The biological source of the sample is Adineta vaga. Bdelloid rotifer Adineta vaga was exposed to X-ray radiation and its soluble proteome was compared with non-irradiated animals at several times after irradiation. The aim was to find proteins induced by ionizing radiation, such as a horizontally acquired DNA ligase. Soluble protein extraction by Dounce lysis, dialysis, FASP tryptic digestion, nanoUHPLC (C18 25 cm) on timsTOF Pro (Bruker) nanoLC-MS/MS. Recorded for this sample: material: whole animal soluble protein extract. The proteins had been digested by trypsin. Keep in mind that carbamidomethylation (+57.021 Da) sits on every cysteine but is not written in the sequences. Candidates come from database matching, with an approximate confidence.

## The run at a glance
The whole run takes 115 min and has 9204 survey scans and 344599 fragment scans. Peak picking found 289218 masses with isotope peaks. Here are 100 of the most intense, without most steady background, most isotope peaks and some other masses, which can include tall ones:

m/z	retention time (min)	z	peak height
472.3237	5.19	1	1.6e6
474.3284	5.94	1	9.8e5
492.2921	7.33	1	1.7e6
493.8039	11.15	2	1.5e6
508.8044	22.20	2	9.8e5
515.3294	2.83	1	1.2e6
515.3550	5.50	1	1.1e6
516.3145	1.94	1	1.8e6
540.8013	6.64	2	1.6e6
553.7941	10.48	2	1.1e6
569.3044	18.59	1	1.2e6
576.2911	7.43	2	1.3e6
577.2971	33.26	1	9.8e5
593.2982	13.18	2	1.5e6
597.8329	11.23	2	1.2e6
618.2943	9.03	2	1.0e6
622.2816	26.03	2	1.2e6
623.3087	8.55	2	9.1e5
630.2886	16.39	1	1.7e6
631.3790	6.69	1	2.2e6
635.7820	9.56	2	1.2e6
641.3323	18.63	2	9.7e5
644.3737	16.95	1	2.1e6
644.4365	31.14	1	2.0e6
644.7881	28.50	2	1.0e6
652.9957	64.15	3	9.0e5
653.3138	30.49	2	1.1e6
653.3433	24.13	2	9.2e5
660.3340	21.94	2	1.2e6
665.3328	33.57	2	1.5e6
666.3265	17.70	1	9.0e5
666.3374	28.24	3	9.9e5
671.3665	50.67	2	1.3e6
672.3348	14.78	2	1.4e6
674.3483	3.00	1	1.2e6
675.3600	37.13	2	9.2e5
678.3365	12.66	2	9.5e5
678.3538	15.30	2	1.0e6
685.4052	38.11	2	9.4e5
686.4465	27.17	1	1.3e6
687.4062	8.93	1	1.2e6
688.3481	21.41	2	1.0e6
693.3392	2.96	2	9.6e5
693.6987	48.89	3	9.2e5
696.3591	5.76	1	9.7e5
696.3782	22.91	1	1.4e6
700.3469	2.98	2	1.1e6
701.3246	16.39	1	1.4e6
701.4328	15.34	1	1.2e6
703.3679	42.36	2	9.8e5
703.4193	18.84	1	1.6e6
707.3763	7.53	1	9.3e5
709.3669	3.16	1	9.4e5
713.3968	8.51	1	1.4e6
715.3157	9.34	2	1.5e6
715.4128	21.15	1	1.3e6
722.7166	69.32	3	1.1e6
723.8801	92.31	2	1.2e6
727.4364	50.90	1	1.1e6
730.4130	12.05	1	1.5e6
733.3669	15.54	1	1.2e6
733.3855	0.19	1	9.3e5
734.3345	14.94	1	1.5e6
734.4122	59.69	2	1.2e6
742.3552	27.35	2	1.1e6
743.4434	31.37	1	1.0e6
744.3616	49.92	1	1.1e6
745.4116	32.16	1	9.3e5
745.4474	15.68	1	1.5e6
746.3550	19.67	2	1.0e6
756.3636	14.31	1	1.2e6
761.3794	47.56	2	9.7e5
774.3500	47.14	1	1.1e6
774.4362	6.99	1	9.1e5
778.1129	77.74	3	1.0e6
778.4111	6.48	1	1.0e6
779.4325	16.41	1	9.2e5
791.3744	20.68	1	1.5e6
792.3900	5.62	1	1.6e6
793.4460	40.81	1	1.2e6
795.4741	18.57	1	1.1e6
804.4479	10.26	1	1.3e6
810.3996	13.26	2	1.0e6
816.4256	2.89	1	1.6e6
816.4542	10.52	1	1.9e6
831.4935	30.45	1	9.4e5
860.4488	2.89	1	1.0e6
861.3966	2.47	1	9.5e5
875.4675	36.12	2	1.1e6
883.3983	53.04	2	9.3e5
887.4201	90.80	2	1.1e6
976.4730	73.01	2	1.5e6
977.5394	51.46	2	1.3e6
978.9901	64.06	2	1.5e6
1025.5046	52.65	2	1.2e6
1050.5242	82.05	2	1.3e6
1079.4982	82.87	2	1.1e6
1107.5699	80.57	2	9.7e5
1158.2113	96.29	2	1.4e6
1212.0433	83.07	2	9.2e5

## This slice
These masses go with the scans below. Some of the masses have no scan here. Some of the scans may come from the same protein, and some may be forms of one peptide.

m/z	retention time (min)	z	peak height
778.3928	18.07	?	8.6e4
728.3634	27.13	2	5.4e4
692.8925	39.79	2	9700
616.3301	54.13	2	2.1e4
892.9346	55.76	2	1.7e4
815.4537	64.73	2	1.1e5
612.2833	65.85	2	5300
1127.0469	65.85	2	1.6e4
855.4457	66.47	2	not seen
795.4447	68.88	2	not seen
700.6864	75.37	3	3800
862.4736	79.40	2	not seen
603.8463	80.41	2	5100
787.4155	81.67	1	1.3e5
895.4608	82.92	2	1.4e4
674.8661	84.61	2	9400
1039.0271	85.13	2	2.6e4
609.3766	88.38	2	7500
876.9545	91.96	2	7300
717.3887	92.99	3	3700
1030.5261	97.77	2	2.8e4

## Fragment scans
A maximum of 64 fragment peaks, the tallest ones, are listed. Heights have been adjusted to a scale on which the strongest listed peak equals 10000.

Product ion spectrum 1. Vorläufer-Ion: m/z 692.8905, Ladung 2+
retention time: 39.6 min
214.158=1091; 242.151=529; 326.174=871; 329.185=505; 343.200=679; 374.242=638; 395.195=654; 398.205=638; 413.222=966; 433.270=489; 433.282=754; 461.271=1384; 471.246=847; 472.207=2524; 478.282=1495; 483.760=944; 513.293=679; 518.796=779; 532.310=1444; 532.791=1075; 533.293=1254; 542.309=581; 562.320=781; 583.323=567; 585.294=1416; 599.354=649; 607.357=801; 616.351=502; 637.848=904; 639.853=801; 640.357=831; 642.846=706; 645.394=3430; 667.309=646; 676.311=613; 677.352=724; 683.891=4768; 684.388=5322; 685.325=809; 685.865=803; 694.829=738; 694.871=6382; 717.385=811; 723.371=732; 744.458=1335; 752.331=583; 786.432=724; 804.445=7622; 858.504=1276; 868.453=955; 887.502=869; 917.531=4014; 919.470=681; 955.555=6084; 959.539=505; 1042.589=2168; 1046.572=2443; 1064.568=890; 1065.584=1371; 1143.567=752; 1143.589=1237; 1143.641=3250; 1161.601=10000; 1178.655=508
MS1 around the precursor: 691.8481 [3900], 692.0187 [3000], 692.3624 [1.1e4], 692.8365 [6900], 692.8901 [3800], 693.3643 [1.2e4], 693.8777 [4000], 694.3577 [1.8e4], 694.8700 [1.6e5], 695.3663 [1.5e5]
Explained peaks: 214.158 (a2), 242.151 (b2), 326.174 (b3-17), 343.200 (b3), 374.242 (y3), 398.205 (SPNV internal), 461.271 (y4), 478.282 (y9^2), 513.293 (y10-17^2), 532.310 (y5), 645.394 (y6), 683.891 (precursor-18^2), 684.388 (precursor-17^2), 723.371 (b7-17), 744.458 (y7), 858.504 (y8), 955.555 (y9), 1042.589 (y10), 1143.641 (y11)
Proposed sequence: QITSPNVIASQVK (confident)

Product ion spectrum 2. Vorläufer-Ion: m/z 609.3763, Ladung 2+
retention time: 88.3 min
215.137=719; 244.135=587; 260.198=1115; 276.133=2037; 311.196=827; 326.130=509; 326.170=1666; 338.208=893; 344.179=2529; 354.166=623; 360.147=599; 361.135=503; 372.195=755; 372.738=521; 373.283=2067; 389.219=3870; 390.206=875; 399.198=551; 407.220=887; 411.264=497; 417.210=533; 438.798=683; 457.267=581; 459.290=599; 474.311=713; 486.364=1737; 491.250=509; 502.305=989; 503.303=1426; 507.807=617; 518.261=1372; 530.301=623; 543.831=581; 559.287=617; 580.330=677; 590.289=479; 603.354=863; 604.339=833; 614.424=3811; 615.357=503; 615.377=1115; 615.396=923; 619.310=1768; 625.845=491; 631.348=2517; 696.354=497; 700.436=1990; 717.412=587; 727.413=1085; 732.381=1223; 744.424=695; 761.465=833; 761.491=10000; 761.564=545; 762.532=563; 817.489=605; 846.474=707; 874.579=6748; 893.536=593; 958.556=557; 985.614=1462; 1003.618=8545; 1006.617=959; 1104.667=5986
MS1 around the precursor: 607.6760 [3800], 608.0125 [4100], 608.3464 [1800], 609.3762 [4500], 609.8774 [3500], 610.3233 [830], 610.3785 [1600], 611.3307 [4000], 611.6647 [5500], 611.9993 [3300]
Explained peaks: 215.137 (b2), 260.198 (y2), 276.133 (FQ internal), 326.170 (b3-18), 344.179 (b3), 372.738 (y6-17^2), 373.283 (y3), 389.219 (LFQ internal), 457.267 (b4), 486.364 (y4), 491.250 (TELF internal), 502.305 (y8^2), 518.261 (ELFQ internal), 543.831 (y9-18^2), 604.339 (b5), 614.424 (y5), 732.381 (b6), 761.491 (y6), 874.579 (y7), 958.556 (b8), 985.614 (y8-18), 1003.618 (y8), 1104.667 (y9)
Proposed sequence: LTELFQILLK (confident)

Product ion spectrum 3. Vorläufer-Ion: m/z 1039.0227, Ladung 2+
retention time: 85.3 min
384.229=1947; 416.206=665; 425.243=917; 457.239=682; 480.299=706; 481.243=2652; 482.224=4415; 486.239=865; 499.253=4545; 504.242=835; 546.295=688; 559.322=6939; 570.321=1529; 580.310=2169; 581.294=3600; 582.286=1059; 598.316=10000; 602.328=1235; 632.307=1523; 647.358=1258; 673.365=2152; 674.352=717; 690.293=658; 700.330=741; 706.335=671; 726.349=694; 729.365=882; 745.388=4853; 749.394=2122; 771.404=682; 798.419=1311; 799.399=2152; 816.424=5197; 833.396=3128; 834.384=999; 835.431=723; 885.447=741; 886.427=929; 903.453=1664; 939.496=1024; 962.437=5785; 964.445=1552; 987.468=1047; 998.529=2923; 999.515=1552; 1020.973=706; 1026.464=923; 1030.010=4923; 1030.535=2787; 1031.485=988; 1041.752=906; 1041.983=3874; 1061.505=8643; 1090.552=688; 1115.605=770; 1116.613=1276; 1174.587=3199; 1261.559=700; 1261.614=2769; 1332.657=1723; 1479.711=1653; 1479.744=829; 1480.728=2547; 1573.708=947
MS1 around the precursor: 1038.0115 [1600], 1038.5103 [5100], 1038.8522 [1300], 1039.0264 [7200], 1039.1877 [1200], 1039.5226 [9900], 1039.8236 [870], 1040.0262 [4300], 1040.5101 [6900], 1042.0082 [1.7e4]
Explained peaks: 384.229 (b4), 481.243 (b5-18), 482.224 (b5-17), 499.253 (b5), 559.322 (y5), 570.321 (a6), 580.310 (b6-18), 581.294 (b6-17), 598.316 (b6), 673.365 (y6), 745.388 (b7), 798.419 (b8-18), 799.399 (b8-17), 816.424 (b8), 833.396 (y7), 885.447 (b9-18), 886.427 (b9-17), 903.453 (b9), 962.437 (y8), 998.529 (b10-18), 999.515 (b10-17), 1030.010 (precursor-18^2), 1061.505 (y9), 1115.605 (b11), 1174.587 (y10), 1261.614 (y11), 1332.657 (y12), 1479.711 (y13)
Proposed sequence: QAALDVFASIVECNPSTVR (confident)

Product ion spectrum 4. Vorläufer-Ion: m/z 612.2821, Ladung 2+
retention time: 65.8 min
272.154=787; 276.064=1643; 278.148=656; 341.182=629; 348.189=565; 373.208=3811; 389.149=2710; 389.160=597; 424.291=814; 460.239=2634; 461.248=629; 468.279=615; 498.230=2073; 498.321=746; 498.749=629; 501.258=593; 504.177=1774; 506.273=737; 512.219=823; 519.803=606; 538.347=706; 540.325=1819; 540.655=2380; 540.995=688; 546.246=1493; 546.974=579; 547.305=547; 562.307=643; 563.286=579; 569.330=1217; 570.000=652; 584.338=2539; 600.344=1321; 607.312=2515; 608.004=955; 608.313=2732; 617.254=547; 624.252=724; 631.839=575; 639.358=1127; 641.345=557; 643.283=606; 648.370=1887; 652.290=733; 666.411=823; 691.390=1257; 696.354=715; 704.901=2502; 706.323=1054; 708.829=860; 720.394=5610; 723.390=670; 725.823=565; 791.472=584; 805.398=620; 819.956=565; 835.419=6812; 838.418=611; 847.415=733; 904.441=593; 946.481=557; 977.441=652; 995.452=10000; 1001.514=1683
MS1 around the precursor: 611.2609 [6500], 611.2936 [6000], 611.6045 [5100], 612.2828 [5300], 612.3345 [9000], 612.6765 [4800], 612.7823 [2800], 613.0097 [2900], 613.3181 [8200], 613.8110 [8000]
Explained peaks: 276.064 (CD internal), 373.208 (y3), 389.149 (b3), 460.239 (y4), 498.230 (y8^2), 504.177 (b4), 607.312 (y5), 720.394 (y6), 835.419 (y7), 977.441 (y8-18), 995.452 (y8)
Proposed sequence: DICDLFSPEK (confident)

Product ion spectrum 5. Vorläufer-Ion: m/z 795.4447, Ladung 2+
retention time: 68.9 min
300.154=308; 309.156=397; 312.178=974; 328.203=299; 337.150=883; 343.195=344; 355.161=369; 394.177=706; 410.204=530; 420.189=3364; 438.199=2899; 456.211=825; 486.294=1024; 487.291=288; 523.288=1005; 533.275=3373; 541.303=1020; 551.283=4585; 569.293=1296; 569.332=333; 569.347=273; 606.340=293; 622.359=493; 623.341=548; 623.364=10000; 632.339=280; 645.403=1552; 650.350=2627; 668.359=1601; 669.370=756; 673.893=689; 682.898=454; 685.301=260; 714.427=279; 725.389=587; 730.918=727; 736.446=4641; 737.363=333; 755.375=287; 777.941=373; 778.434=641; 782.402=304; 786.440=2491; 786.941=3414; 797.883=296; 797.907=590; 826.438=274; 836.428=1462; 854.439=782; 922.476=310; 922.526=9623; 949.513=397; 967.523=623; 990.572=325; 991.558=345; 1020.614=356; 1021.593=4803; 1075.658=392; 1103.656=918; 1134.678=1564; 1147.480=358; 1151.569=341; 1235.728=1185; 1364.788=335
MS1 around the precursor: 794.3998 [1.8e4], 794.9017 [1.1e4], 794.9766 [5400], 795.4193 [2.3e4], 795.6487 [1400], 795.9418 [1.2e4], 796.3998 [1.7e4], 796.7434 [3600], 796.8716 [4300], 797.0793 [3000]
Explained peaks: 312.178 (y2), 337.150 (b3-18), 343.195 (QTL internal), 355.161 (b3), 438.199 (b4-18), 456.211 (b4), 551.283 (b5-18), 569.293 (b5), 606.340 (y5-17), 623.364 (y5), 650.350 (b6-18), 668.359 (b6), 730.918 (y12^2), 736.446 (y6), 786.440 (precursor-18^2), 786.941 (precursor-18^2 M+1), 836.428 (b7-18), 854.439 (b7), 922.526 (y7), 949.513 (b8-18), 967.523 (b8), 1021.593 (y8), 1134.678 (y9), 1235.728 (y10)
Proposed sequence: EPQTLVWLPTLHR (confident)

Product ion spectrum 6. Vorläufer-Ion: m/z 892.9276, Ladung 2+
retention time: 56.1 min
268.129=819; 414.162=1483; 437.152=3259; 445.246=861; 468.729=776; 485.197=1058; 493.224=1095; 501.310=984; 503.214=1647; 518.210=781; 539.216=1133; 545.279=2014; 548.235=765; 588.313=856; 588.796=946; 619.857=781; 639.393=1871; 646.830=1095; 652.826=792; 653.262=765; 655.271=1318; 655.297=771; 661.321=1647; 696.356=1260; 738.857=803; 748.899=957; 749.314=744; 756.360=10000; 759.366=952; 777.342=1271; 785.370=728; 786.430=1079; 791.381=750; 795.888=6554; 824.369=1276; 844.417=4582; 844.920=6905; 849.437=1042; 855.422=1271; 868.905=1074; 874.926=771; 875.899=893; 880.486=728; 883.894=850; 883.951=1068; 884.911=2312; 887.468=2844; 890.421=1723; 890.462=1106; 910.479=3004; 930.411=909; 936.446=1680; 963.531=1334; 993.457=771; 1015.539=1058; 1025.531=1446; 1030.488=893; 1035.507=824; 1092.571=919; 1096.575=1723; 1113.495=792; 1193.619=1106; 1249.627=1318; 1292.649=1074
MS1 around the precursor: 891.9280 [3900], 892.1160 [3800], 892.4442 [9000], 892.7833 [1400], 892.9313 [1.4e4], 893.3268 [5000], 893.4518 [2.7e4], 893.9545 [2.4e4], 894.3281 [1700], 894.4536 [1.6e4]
Explained peaks: 437.152 (b3), 518.210 (b4-18), 545.279 (y4), 786.430 (y6), 887.468 (y7), 1015.539 (y8), 1249.627 (y10)
Proposed sequence: EFCVFSQTLQQQNR (fairly confident)

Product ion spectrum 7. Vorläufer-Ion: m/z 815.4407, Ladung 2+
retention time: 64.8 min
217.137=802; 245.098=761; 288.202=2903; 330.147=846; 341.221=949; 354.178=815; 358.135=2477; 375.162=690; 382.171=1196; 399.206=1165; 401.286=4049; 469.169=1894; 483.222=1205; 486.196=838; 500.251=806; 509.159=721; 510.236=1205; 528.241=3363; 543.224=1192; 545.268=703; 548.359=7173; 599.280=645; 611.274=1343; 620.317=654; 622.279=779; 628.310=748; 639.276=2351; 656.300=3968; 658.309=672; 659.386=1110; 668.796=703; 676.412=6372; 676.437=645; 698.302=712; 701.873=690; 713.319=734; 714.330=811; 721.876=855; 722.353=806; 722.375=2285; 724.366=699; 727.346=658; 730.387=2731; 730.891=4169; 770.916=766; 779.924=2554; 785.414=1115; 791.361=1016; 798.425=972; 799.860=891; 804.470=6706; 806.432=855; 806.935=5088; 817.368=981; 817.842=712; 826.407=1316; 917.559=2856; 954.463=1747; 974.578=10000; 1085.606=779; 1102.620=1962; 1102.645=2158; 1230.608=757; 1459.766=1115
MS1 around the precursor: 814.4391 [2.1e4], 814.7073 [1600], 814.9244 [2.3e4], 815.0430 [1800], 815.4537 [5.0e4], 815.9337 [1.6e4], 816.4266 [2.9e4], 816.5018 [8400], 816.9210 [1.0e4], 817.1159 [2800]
Explained peaks: 288.202 (y2), 358.135 (GGNE internal), 382.171 (b5-17), 399.206 (b5), 401.286 (y3), 510.236 (b6-18), 528.241 (b6), 548.359 (y4), 639.276 (b7-17), 656.300 (b7), 659.386 (y5-17), 676.412 (y5), 701.873 (y12^2), 713.319 (b8), 721.876 (y13-17^2), 730.387 (y13^2), 730.891 (y13^2 M+1), 770.916 (y14-18^2), 779.924 (y14^2), 804.470 (y6), 806.432 (precursor-18^2), 806.935 (precursor-17^2), 826.407 (b9), 917.559 (y7), 954.463 (b10), 974.578 (y8), 1085.606 (y9-17), 1102.645 (y9), 1459.766 (y13)
Proposed sequence: AVGGNEQGLQQFLLR (confident)

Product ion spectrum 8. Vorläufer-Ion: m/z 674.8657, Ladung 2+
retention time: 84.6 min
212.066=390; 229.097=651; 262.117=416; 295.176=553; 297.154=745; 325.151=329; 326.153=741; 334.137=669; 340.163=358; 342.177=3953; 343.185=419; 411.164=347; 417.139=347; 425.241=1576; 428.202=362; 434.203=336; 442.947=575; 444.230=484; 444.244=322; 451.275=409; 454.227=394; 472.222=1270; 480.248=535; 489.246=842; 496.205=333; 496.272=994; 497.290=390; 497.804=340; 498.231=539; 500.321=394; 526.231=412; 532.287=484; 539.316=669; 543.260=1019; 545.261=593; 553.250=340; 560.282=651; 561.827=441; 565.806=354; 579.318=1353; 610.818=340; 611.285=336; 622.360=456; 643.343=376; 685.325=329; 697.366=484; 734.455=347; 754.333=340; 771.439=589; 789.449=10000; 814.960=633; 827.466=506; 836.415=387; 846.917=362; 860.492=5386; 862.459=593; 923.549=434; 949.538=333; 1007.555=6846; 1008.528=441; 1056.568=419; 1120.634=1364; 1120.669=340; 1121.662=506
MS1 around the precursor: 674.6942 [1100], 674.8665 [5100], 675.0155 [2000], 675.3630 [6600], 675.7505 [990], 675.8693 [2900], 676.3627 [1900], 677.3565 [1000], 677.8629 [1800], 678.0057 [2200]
Explained peaks: 212.066 (b2-17), 229.097 (b2), 325.151 (b3-17), 334.137 (DAF internal), 342.177 (b3), 425.241 (PIVD internal), 472.222 (b4-17), 480.248 (y4), 489.246 (b4), 532.287 (a5), 543.260 (b5-17), 560.282 (b5), 579.318 (y5), 643.343 (PIVDAF internal), 771.439 (y7-18), 789.449 (y7), 860.492 (y8), 1007.555 (y9), 1120.634 (y10)
Proposed sequence: NNLFAPIVDAFK (confident)

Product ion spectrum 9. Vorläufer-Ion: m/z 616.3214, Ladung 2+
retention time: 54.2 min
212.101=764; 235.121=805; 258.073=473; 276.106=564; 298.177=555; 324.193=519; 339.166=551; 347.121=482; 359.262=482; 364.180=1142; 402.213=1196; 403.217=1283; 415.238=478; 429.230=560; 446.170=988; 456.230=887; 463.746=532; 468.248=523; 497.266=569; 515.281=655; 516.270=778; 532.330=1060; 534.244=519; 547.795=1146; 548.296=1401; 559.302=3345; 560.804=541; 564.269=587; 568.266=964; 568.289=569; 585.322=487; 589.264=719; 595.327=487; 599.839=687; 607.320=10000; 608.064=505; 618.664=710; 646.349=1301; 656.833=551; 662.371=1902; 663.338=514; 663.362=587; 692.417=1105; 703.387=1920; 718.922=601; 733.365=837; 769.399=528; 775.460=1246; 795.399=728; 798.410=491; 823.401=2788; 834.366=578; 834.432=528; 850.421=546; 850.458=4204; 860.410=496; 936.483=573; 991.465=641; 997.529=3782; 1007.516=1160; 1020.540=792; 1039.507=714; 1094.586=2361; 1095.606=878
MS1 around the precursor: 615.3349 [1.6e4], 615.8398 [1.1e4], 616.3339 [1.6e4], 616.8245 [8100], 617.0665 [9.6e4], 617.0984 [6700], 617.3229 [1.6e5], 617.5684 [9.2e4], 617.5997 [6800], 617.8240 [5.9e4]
Explained peaks: 235.121 (b2), 364.180 (b3-18), 402.213 (y3-17), 532.330 (y4), 547.795 (y9^2), 548.296 (y9^2 M+1), 568.266 (b5-18), 607.320 (precursor-18^2), 703.387 (y6), 795.399 (b7-18), 850.458 (y7), 997.529 (y8), 1039.507 (b9-18), 1094.586 (y9)
Proposed sequence: HPFFGNIPFR (fairly confident)

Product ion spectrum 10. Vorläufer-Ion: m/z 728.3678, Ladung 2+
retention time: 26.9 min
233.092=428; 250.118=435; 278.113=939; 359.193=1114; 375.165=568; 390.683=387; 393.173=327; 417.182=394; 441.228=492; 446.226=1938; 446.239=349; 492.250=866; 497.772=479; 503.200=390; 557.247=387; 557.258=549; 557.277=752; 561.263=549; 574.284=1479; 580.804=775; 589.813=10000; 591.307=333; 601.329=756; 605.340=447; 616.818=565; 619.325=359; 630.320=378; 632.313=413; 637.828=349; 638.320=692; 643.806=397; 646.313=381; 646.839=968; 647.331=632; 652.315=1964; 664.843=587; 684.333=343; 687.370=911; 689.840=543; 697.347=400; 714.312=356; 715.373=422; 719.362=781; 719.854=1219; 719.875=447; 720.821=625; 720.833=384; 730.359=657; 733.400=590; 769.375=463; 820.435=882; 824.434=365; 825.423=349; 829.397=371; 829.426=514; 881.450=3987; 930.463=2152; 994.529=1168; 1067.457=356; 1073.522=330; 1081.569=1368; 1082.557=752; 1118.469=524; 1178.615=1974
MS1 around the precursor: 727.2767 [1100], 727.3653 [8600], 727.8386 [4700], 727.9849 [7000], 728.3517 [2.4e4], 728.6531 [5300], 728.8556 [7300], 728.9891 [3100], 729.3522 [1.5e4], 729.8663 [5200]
Explained peaks: 250.118 (a2), 278.113 (b2), 359.193 (y3), 375.165 (b3), 441.228 (y8^2), 446.226 (y4), 497.772 (y9^2), 557.258 (y5-17), 557.277 (b5-18), 574.284 (y5), 580.804 (y11-18^2), 589.813 (y11^2), 605.340 (PSLGHL internal), 632.313 (b6), 637.828 (y12-18^2), 638.320 (y12-17^2), 646.313 (b12-18^2), 646.839 (y12^2), 687.370 (y6), 719.362 (precursor-18^2), 719.854 (precursor-17^2), 769.375 (b7), 824.434 (y7), 881.450 (y8), 994.529 (y9), 1081.569 (y10), 1178.615 (y11)
Proposed sequence: YNPSLGHLQSPDK (confident)

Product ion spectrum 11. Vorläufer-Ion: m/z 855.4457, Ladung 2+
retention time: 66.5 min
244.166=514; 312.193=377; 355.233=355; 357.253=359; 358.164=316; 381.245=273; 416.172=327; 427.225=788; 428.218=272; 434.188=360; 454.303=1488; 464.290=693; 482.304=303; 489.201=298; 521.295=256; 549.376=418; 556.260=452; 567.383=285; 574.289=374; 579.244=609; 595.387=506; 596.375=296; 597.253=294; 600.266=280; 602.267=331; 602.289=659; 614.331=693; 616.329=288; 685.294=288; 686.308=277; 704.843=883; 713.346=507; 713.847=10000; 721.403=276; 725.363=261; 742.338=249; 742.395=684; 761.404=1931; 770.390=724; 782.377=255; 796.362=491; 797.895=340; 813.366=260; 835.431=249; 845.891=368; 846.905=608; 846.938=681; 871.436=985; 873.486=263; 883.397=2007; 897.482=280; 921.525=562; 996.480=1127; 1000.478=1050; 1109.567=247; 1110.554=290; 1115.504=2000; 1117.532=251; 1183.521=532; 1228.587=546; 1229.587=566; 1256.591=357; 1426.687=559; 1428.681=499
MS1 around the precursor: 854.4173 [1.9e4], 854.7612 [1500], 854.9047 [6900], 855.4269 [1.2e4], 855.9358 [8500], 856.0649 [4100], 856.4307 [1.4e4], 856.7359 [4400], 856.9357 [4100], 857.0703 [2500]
Explained peaks: 244.166 (y2), 312.193 (LPT internal), 357.253 (y3), 358.164 (LDE internal), 381.245 (b4), 454.303 (y4), 464.290 (b5-18), 482.304 (b5), 556.260 (PTLDE internal), 567.383 (a6), 595.387 (b6), 614.331 (y5), 704.843 (y12-18^2), 713.847 (y12^2), 725.363 (y6-17), 742.395 (y6), 770.390 (y13^2), 846.938 (precursor-17^2), 871.436 (y7), 1000.478 (y8), 1115.504 (y9), 1228.587 (y10), 1229.587 (y10 M+1), 1256.591 (b11), 1426.687 (y12)
Proposed sequence: LGLPTLDEEQCPLPK (confident)

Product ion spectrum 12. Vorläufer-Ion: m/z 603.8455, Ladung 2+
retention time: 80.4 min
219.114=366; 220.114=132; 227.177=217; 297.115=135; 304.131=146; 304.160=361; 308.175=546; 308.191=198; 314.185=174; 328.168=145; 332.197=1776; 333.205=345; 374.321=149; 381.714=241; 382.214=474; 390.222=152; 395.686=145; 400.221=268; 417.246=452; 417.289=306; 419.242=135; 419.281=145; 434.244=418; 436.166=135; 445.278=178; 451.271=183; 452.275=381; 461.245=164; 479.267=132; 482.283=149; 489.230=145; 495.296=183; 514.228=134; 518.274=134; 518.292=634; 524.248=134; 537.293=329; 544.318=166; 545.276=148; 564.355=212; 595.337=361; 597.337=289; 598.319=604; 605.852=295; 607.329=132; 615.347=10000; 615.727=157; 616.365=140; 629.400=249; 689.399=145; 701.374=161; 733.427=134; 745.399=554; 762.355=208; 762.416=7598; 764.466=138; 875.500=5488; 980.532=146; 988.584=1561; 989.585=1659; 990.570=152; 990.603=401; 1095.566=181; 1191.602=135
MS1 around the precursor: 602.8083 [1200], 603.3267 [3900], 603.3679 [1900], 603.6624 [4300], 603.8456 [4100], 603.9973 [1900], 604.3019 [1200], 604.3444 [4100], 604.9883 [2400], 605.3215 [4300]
Explained peaks: 219.114 (b2), 227.177 (LL internal), 304.160 (y2), 308.175 (y5^2), 314.185 (b3-18), 332.197 (b3), 381.714 (y6^2), 400.221 (y3-17), 417.246 (y3), 417.289 (a4), 445.278 (b4), 518.292 (y4), 595.337 (precursor-17^2), 597.337 (y5-18), 598.319 (y5-17), 615.347 (y5), 689.399 (b6), 745.399 (y6-17), 762.416 (y6), 875.500 (y7), 988.584 (y8), 989.585 (y8 M+1)
Proposed sequence: AFLLFPTLER (tentative); AFLLFPTIER (tentative)

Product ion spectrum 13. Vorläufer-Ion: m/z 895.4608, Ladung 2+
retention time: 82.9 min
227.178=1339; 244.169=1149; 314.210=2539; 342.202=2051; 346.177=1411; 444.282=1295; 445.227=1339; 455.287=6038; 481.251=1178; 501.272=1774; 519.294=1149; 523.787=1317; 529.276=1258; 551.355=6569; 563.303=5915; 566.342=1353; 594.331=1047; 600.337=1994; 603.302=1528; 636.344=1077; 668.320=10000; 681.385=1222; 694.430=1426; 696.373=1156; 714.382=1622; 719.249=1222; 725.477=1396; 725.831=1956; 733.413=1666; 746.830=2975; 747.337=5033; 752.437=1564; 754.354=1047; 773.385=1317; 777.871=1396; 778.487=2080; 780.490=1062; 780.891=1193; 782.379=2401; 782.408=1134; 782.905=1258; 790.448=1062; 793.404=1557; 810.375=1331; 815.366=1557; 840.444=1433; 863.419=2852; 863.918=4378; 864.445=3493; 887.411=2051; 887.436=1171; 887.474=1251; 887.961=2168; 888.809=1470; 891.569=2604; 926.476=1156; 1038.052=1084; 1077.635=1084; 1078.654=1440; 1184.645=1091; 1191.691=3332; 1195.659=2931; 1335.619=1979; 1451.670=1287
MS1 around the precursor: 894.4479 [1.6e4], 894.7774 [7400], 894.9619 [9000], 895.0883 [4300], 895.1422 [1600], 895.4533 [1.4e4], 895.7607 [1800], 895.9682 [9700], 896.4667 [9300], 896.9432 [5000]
Explained peaks: 227.178 (b2), 342.202 (LID internal), 455.287 (b4), 563.303 (y5), 668.320 (y12^2), 681.385 (b6), 725.831 (y13^2), 733.413 (y7), 782.379 (y14^2), 864.445 (y8), 926.476 (b8), 1335.619 (y12)
Proposed sequence: LLIDPENMMAVSISEK (fairly confident)

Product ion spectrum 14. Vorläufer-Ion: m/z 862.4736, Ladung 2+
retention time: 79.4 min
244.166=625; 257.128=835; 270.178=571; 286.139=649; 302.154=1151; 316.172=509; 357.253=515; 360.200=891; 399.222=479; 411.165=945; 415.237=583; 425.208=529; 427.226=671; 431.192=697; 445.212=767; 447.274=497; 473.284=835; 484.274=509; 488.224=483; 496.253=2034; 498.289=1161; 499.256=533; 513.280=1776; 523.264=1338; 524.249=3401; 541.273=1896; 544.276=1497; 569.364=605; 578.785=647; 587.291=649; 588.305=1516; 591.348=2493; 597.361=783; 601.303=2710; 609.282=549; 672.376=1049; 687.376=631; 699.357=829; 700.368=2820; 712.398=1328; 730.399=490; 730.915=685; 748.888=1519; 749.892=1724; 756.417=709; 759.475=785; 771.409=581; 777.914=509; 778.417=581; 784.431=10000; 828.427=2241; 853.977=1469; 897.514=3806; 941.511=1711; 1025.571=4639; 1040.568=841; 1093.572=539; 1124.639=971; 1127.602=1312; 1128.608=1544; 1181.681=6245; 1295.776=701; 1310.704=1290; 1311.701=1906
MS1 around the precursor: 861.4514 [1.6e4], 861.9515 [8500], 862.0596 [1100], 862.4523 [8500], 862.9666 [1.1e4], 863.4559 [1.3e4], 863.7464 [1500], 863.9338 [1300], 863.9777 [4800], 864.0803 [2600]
Explained peaks: 244.166 (y2), 270.178 (b3), 357.253 (y3), 498.289 (b5), 569.364 (a6), 597.361 (b6), 756.417 (y15^2), 853.977 (precursor-17^2), 1040.568 (y10), 1093.572 (b11-18), 1127.602 (y11), 1128.608 (y11 M+1)
Proposed sequence: VIGIDVSADQIANAIPK (fairly confident)

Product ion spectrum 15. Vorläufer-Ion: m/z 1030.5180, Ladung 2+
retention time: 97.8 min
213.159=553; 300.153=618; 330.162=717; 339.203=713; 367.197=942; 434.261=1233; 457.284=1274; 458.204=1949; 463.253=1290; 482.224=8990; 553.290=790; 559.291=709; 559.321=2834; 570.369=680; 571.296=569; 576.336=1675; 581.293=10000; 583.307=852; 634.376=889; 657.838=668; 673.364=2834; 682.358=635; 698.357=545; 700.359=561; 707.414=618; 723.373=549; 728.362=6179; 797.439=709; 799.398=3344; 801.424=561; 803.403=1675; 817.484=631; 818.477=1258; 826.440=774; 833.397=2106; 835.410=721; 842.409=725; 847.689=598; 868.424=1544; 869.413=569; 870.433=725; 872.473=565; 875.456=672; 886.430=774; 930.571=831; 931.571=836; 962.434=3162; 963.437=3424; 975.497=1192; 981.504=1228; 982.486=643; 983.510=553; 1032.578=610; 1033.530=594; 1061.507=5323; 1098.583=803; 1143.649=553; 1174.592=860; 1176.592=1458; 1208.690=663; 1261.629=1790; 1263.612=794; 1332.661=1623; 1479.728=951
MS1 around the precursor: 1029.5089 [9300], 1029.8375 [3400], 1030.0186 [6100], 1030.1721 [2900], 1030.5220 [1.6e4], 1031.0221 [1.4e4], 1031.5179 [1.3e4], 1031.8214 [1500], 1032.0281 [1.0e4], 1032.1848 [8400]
Against scan 3, this peptide measures about 17.01 Da lighter. The peaks in common include that scan's y6, y7, y8, y9, y10, y11, y12 and y13. Moved by the same mass: that scan's b6 to 581.293, b7 to 728.362, b8 to 799.398, b9 to 886.430, b11 to 1098.583.
Explained peaks: 213.159 (IV internal), 300.153 (ALD internal), 339.203 (a4), 367.197 (b4), 482.224 (b5), 559.321 (y5), 581.293 (b6), 673.364 (y6), 728.362 (b7), 799.398 (b8), 833.397 (y7), 868.424 (b9-18), 869.413 (b9-17), 886.430 (b9), 962.434 (y8), 963.437 (y8 M+1), 981.504 (b10-18), 982.486 (b10-17), 1061.507 (y9), 1098.583 (b11), 1174.592 (y10), 1261.629 (y11), 1332.661 (y12), 1479.728 (y13)
Proposed sequence: (-17.03)-QAALDVFASIVECNPSTVR (confident)
Likely co-fragmented peptide: FYFLSDDELLQILSQTK (2+, m/z 1030.54): 463.253 (y4), 571.296 (b4), 576.336 (y5), 817.484 (y7)

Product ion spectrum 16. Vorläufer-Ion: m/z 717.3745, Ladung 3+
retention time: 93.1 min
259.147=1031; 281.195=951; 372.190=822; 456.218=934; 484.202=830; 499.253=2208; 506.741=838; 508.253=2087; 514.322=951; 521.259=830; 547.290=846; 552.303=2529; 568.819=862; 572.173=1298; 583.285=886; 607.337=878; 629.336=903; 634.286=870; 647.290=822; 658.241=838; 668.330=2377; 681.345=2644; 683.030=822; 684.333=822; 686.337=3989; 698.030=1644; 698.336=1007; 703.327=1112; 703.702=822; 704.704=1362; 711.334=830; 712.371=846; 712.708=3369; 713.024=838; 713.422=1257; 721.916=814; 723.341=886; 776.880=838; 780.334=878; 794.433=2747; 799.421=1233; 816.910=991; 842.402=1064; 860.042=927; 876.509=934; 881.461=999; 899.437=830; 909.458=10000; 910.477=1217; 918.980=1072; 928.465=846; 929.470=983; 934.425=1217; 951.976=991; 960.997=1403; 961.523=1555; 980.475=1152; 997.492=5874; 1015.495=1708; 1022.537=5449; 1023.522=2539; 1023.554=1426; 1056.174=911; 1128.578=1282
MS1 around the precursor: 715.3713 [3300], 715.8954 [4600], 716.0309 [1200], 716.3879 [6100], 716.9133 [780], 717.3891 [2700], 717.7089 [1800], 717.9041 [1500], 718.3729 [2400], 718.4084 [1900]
Explained peaks: nothing assigned
Proposed sequence: unassigned

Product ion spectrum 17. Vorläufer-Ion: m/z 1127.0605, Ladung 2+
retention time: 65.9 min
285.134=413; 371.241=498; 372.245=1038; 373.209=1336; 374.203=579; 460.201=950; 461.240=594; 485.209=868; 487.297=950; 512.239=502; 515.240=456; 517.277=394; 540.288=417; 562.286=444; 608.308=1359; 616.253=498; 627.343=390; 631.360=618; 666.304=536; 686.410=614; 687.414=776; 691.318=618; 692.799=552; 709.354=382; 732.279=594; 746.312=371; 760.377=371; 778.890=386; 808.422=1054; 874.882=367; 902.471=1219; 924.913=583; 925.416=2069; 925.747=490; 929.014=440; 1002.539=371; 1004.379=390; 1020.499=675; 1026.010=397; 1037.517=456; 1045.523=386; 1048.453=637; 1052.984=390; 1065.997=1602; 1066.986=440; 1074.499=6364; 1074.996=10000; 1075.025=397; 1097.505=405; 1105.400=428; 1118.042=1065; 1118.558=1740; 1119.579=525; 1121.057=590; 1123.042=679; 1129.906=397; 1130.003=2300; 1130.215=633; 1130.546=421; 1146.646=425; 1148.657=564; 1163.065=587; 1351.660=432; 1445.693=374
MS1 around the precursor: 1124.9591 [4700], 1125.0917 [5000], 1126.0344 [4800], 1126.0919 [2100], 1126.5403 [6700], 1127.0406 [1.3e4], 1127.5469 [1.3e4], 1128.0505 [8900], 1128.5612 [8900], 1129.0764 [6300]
Explained peaks: 371.241 (y3), 461.240 (b4), 608.308 (b5), 709.354 (b6), 808.422 (b7), 902.471 (y9), 1045.523 (y20^2), 1118.042 (precursor-18^2), 1118.558 (precursor-17^2), 1351.660 (b12), 1445.693 (y14)
Proposed sequence: YPSLFTVNNDTVSANSATPVR (fairly confident)

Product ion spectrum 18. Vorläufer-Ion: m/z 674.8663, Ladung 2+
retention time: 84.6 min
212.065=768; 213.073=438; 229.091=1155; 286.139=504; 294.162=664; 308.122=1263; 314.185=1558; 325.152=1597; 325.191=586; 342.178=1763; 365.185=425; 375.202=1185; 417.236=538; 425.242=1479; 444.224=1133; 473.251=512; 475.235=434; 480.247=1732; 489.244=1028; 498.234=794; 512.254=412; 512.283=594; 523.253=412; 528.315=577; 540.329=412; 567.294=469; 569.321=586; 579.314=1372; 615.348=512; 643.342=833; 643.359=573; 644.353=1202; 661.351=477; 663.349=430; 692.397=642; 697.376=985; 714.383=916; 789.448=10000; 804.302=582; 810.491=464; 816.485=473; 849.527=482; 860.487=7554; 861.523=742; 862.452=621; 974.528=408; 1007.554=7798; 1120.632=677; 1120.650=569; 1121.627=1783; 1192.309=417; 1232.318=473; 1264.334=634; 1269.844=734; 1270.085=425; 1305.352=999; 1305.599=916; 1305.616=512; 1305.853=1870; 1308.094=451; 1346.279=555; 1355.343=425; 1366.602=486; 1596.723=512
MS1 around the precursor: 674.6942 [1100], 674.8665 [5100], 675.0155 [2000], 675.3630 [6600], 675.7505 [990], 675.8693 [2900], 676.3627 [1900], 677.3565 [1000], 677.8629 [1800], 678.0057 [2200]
Same precursor as scan 8 and at about the same time. The peaks in common include that scan's b3, b4, y4, y5, y7, y8, y9 and y10.
Explained peaks: 212.065 (b2-17), 229.091 (b2), 286.139 (VDA internal), 314.185 (a3), 325.152 (b3-17), 342.178 (b3), 375.202 (NLF internal), 425.242 (PIVD internal), 480.247 (y4), 489.244 (b4), 579.314 (y5), 643.342 (PIVDAF internal), 692.397 (y6), 789.448 (y7), 860.487 (y8), 1007.554 (y9), 1120.632 (y10)
Proposed sequence: NNLFAPIVDAFK (confident)

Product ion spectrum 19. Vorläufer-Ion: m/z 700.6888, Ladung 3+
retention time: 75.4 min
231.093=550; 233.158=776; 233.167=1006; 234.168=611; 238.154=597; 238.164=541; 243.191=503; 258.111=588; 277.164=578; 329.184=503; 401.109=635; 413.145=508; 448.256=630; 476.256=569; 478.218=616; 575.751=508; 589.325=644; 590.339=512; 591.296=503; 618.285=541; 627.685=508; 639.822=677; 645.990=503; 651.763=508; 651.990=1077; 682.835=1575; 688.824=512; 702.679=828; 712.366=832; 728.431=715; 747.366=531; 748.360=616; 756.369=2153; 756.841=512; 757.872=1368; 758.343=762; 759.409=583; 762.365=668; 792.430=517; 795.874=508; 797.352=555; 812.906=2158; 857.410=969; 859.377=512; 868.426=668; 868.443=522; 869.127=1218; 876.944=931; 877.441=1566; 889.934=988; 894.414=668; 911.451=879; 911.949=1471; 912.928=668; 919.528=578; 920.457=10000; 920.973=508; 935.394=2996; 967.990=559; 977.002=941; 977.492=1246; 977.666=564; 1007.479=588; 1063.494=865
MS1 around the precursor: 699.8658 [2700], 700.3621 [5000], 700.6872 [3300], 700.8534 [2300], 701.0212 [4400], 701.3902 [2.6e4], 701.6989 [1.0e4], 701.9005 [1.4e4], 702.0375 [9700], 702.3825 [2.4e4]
Explained peaks: 233.167 (a2), 329.184 (LSQ internal), 448.256 (a4), 476.256 (b4), 682.835 (y12^2), 747.366 (y13-18^2), 756.369 (y13^2), 812.906 (y14^2), 868.426 (y15-17^2), 876.944 (y15^2), 877.441 (y15^2 M+1), 911.451 (b16-17^2), 911.949 (y16-17^2), 920.457 (y16^2), 935.394 (y8), 967.990 (y17-18^2), 977.002 (y17^2), 977.492 (b17^2), 1063.494 (y9)
Proposed sequence: FLSQLFSTLKDENLSDDK (confident)

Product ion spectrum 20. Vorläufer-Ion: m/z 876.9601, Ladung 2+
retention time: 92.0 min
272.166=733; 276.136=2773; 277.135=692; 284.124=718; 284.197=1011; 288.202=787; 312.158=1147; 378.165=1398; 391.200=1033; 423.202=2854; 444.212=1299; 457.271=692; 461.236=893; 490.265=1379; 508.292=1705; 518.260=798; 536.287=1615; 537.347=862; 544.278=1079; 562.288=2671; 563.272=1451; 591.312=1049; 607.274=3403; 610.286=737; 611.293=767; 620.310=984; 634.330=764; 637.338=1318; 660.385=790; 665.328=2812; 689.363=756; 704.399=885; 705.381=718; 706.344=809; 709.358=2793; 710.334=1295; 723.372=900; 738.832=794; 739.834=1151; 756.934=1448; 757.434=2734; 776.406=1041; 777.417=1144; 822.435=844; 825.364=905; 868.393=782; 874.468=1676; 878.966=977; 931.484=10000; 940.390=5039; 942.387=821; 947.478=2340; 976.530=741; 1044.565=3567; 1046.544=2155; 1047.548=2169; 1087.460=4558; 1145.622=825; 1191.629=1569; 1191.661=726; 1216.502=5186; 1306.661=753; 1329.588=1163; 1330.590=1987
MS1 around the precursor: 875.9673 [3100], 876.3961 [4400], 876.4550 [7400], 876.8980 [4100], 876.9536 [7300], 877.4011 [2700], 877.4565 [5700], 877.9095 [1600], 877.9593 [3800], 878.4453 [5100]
Explained peaks: 284.197 (b3), 288.202 (y2), 378.165 (VYD internal), 544.278 (b5-18), 562.288 (b5), 709.358 (b6), 822.435 (b7), 874.468 (y7), 931.484 (y8), 1044.565 (y9), 1191.629 (y10), 1306.661 (y11)
Proposed sequence: ALVYDFIGSELQELR (confident)
Likely co-fragmented peptide: GFAFLEFDDFDSVDK (2+, m/z 876.39): 276.136 (b3), 423.202 (b4), 536.287 (b5), 665.328 (b6), 710.334 (y6), 825.364 (y7), 940.390 (y8), 1087.460 (y9), 1216.502 (y10), 1329.588 (y11)

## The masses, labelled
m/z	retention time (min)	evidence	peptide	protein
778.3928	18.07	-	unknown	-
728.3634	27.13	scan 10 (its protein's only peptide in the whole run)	YNPSLGHLQSPDK	Uncharacterized protein (A0A815JM91) (rests on one peptide)
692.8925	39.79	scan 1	QITSPNVIASQVK	ZZ-type domain-containing protein (A0A814MIV6)
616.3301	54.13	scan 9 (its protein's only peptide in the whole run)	HPFFGNIPFR	non-specific serine/threonine protein kinase (A0A818QMM2) (rests on one peptide)
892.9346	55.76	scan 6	EFCVFSQTLQQQNR	a variant or close relative of Serine/threonine-protein phosphatase 4 regulatory subunit 3-like central domain-containing protein (A0A814GA78)
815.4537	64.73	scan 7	AVGGNEQGLQQFLLR	Egal-1 winged helix domain-containing protein (A0A813Y9H6)
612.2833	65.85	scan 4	DICDLFSPEK	Serine/threonine-protein phosphatase 4 regulatory subunit 3-like central domain-containing protein (A0A814GA78)
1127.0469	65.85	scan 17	YPSLFTVNNDTVSANSATPVR	Egal-1 winged helix domain-containing protein (A0A813Y9H6)
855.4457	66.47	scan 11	LGLPTLDEEQCPLPK	Egal-1 winged helix domain-containing protein (A0A813Y9H6)
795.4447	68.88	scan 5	EPQTLVWLPTLHR	ZZ-type domain-containing protein (A0A814MIV6)
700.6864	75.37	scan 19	FLSQLFSTLKDENLSDDK	Serine/threonine-protein phosphatase 4 regulatory subunit 3-like central domain-containing protein (A0A814GA78)
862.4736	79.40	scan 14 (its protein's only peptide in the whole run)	VIGIDVSADQIANAIPK	Methyltransferase type 11 domain-containing protein (A0A815MFI0) (rests on one peptide)
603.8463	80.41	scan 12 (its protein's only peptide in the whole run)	AFLLFPTLER (I or L uncertain)	Lipid droplet-associated hydrolase (A0A816CTH1) (rests on one peptide)
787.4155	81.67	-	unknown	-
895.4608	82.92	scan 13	LLIDPENMMAVSISEK	a variant or close relative of Serine/threonine-protein phosphatase 4 regulatory subunit 3-like central domain-containing protein (A0A814GA78)
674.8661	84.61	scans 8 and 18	NNLFAPIVDAFK	Serine/threonine-protein phosphatase 4 regulatory subunit 3-like central domain-containing protein (A0A814GA78)
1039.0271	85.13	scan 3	QAALDVFASIVECNPSTVR	Serine/threonine-protein phosphatase 4 regulatory subunit 3-like central domain-containing protein (A0A814GA78)
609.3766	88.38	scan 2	LTELFQILLK	a variant or close relative of ZZ-type domain-containing protein (A0A814MIV6)
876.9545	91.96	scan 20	ALVYDFIGSELQELR	ZZ-type domain-containing protein (A0A814MIV6)
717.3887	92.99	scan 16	unknown	-
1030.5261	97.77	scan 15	(-17.03)-QAALDVFASIVECNPSTVR	Serine/threonine-protein phosphatase 4 regulatory subunit 3-like central domain-containing protein (A0A814GA78)

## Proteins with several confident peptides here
- Scans 1, 2, 5 and 20: 4 peptides of ZZ-type domain-containing protein (EDS130_LOCUS31532, A0A814MIV6, Adineta ricciae) or of its close relatives.
- Scans 3, 4, 6, 8, 13, 15, 18 and 19: 6 peptides of Serine/threonine-protein phosphatase 4 regulatory subunit 3-like central domain-containing protein (EDS130_LOCUS14524, A0A814GA78, Adineta ricciae) or of its close relatives.
- Scans 7, 11 and 17: 3 peptides of Egal-1 winged helix domain-containing protein (EDS130_LOCUS8794, A0A813Y9H6, Adineta ricciae). These scans cover residues 94-129 and 622-636 of its 693 residues.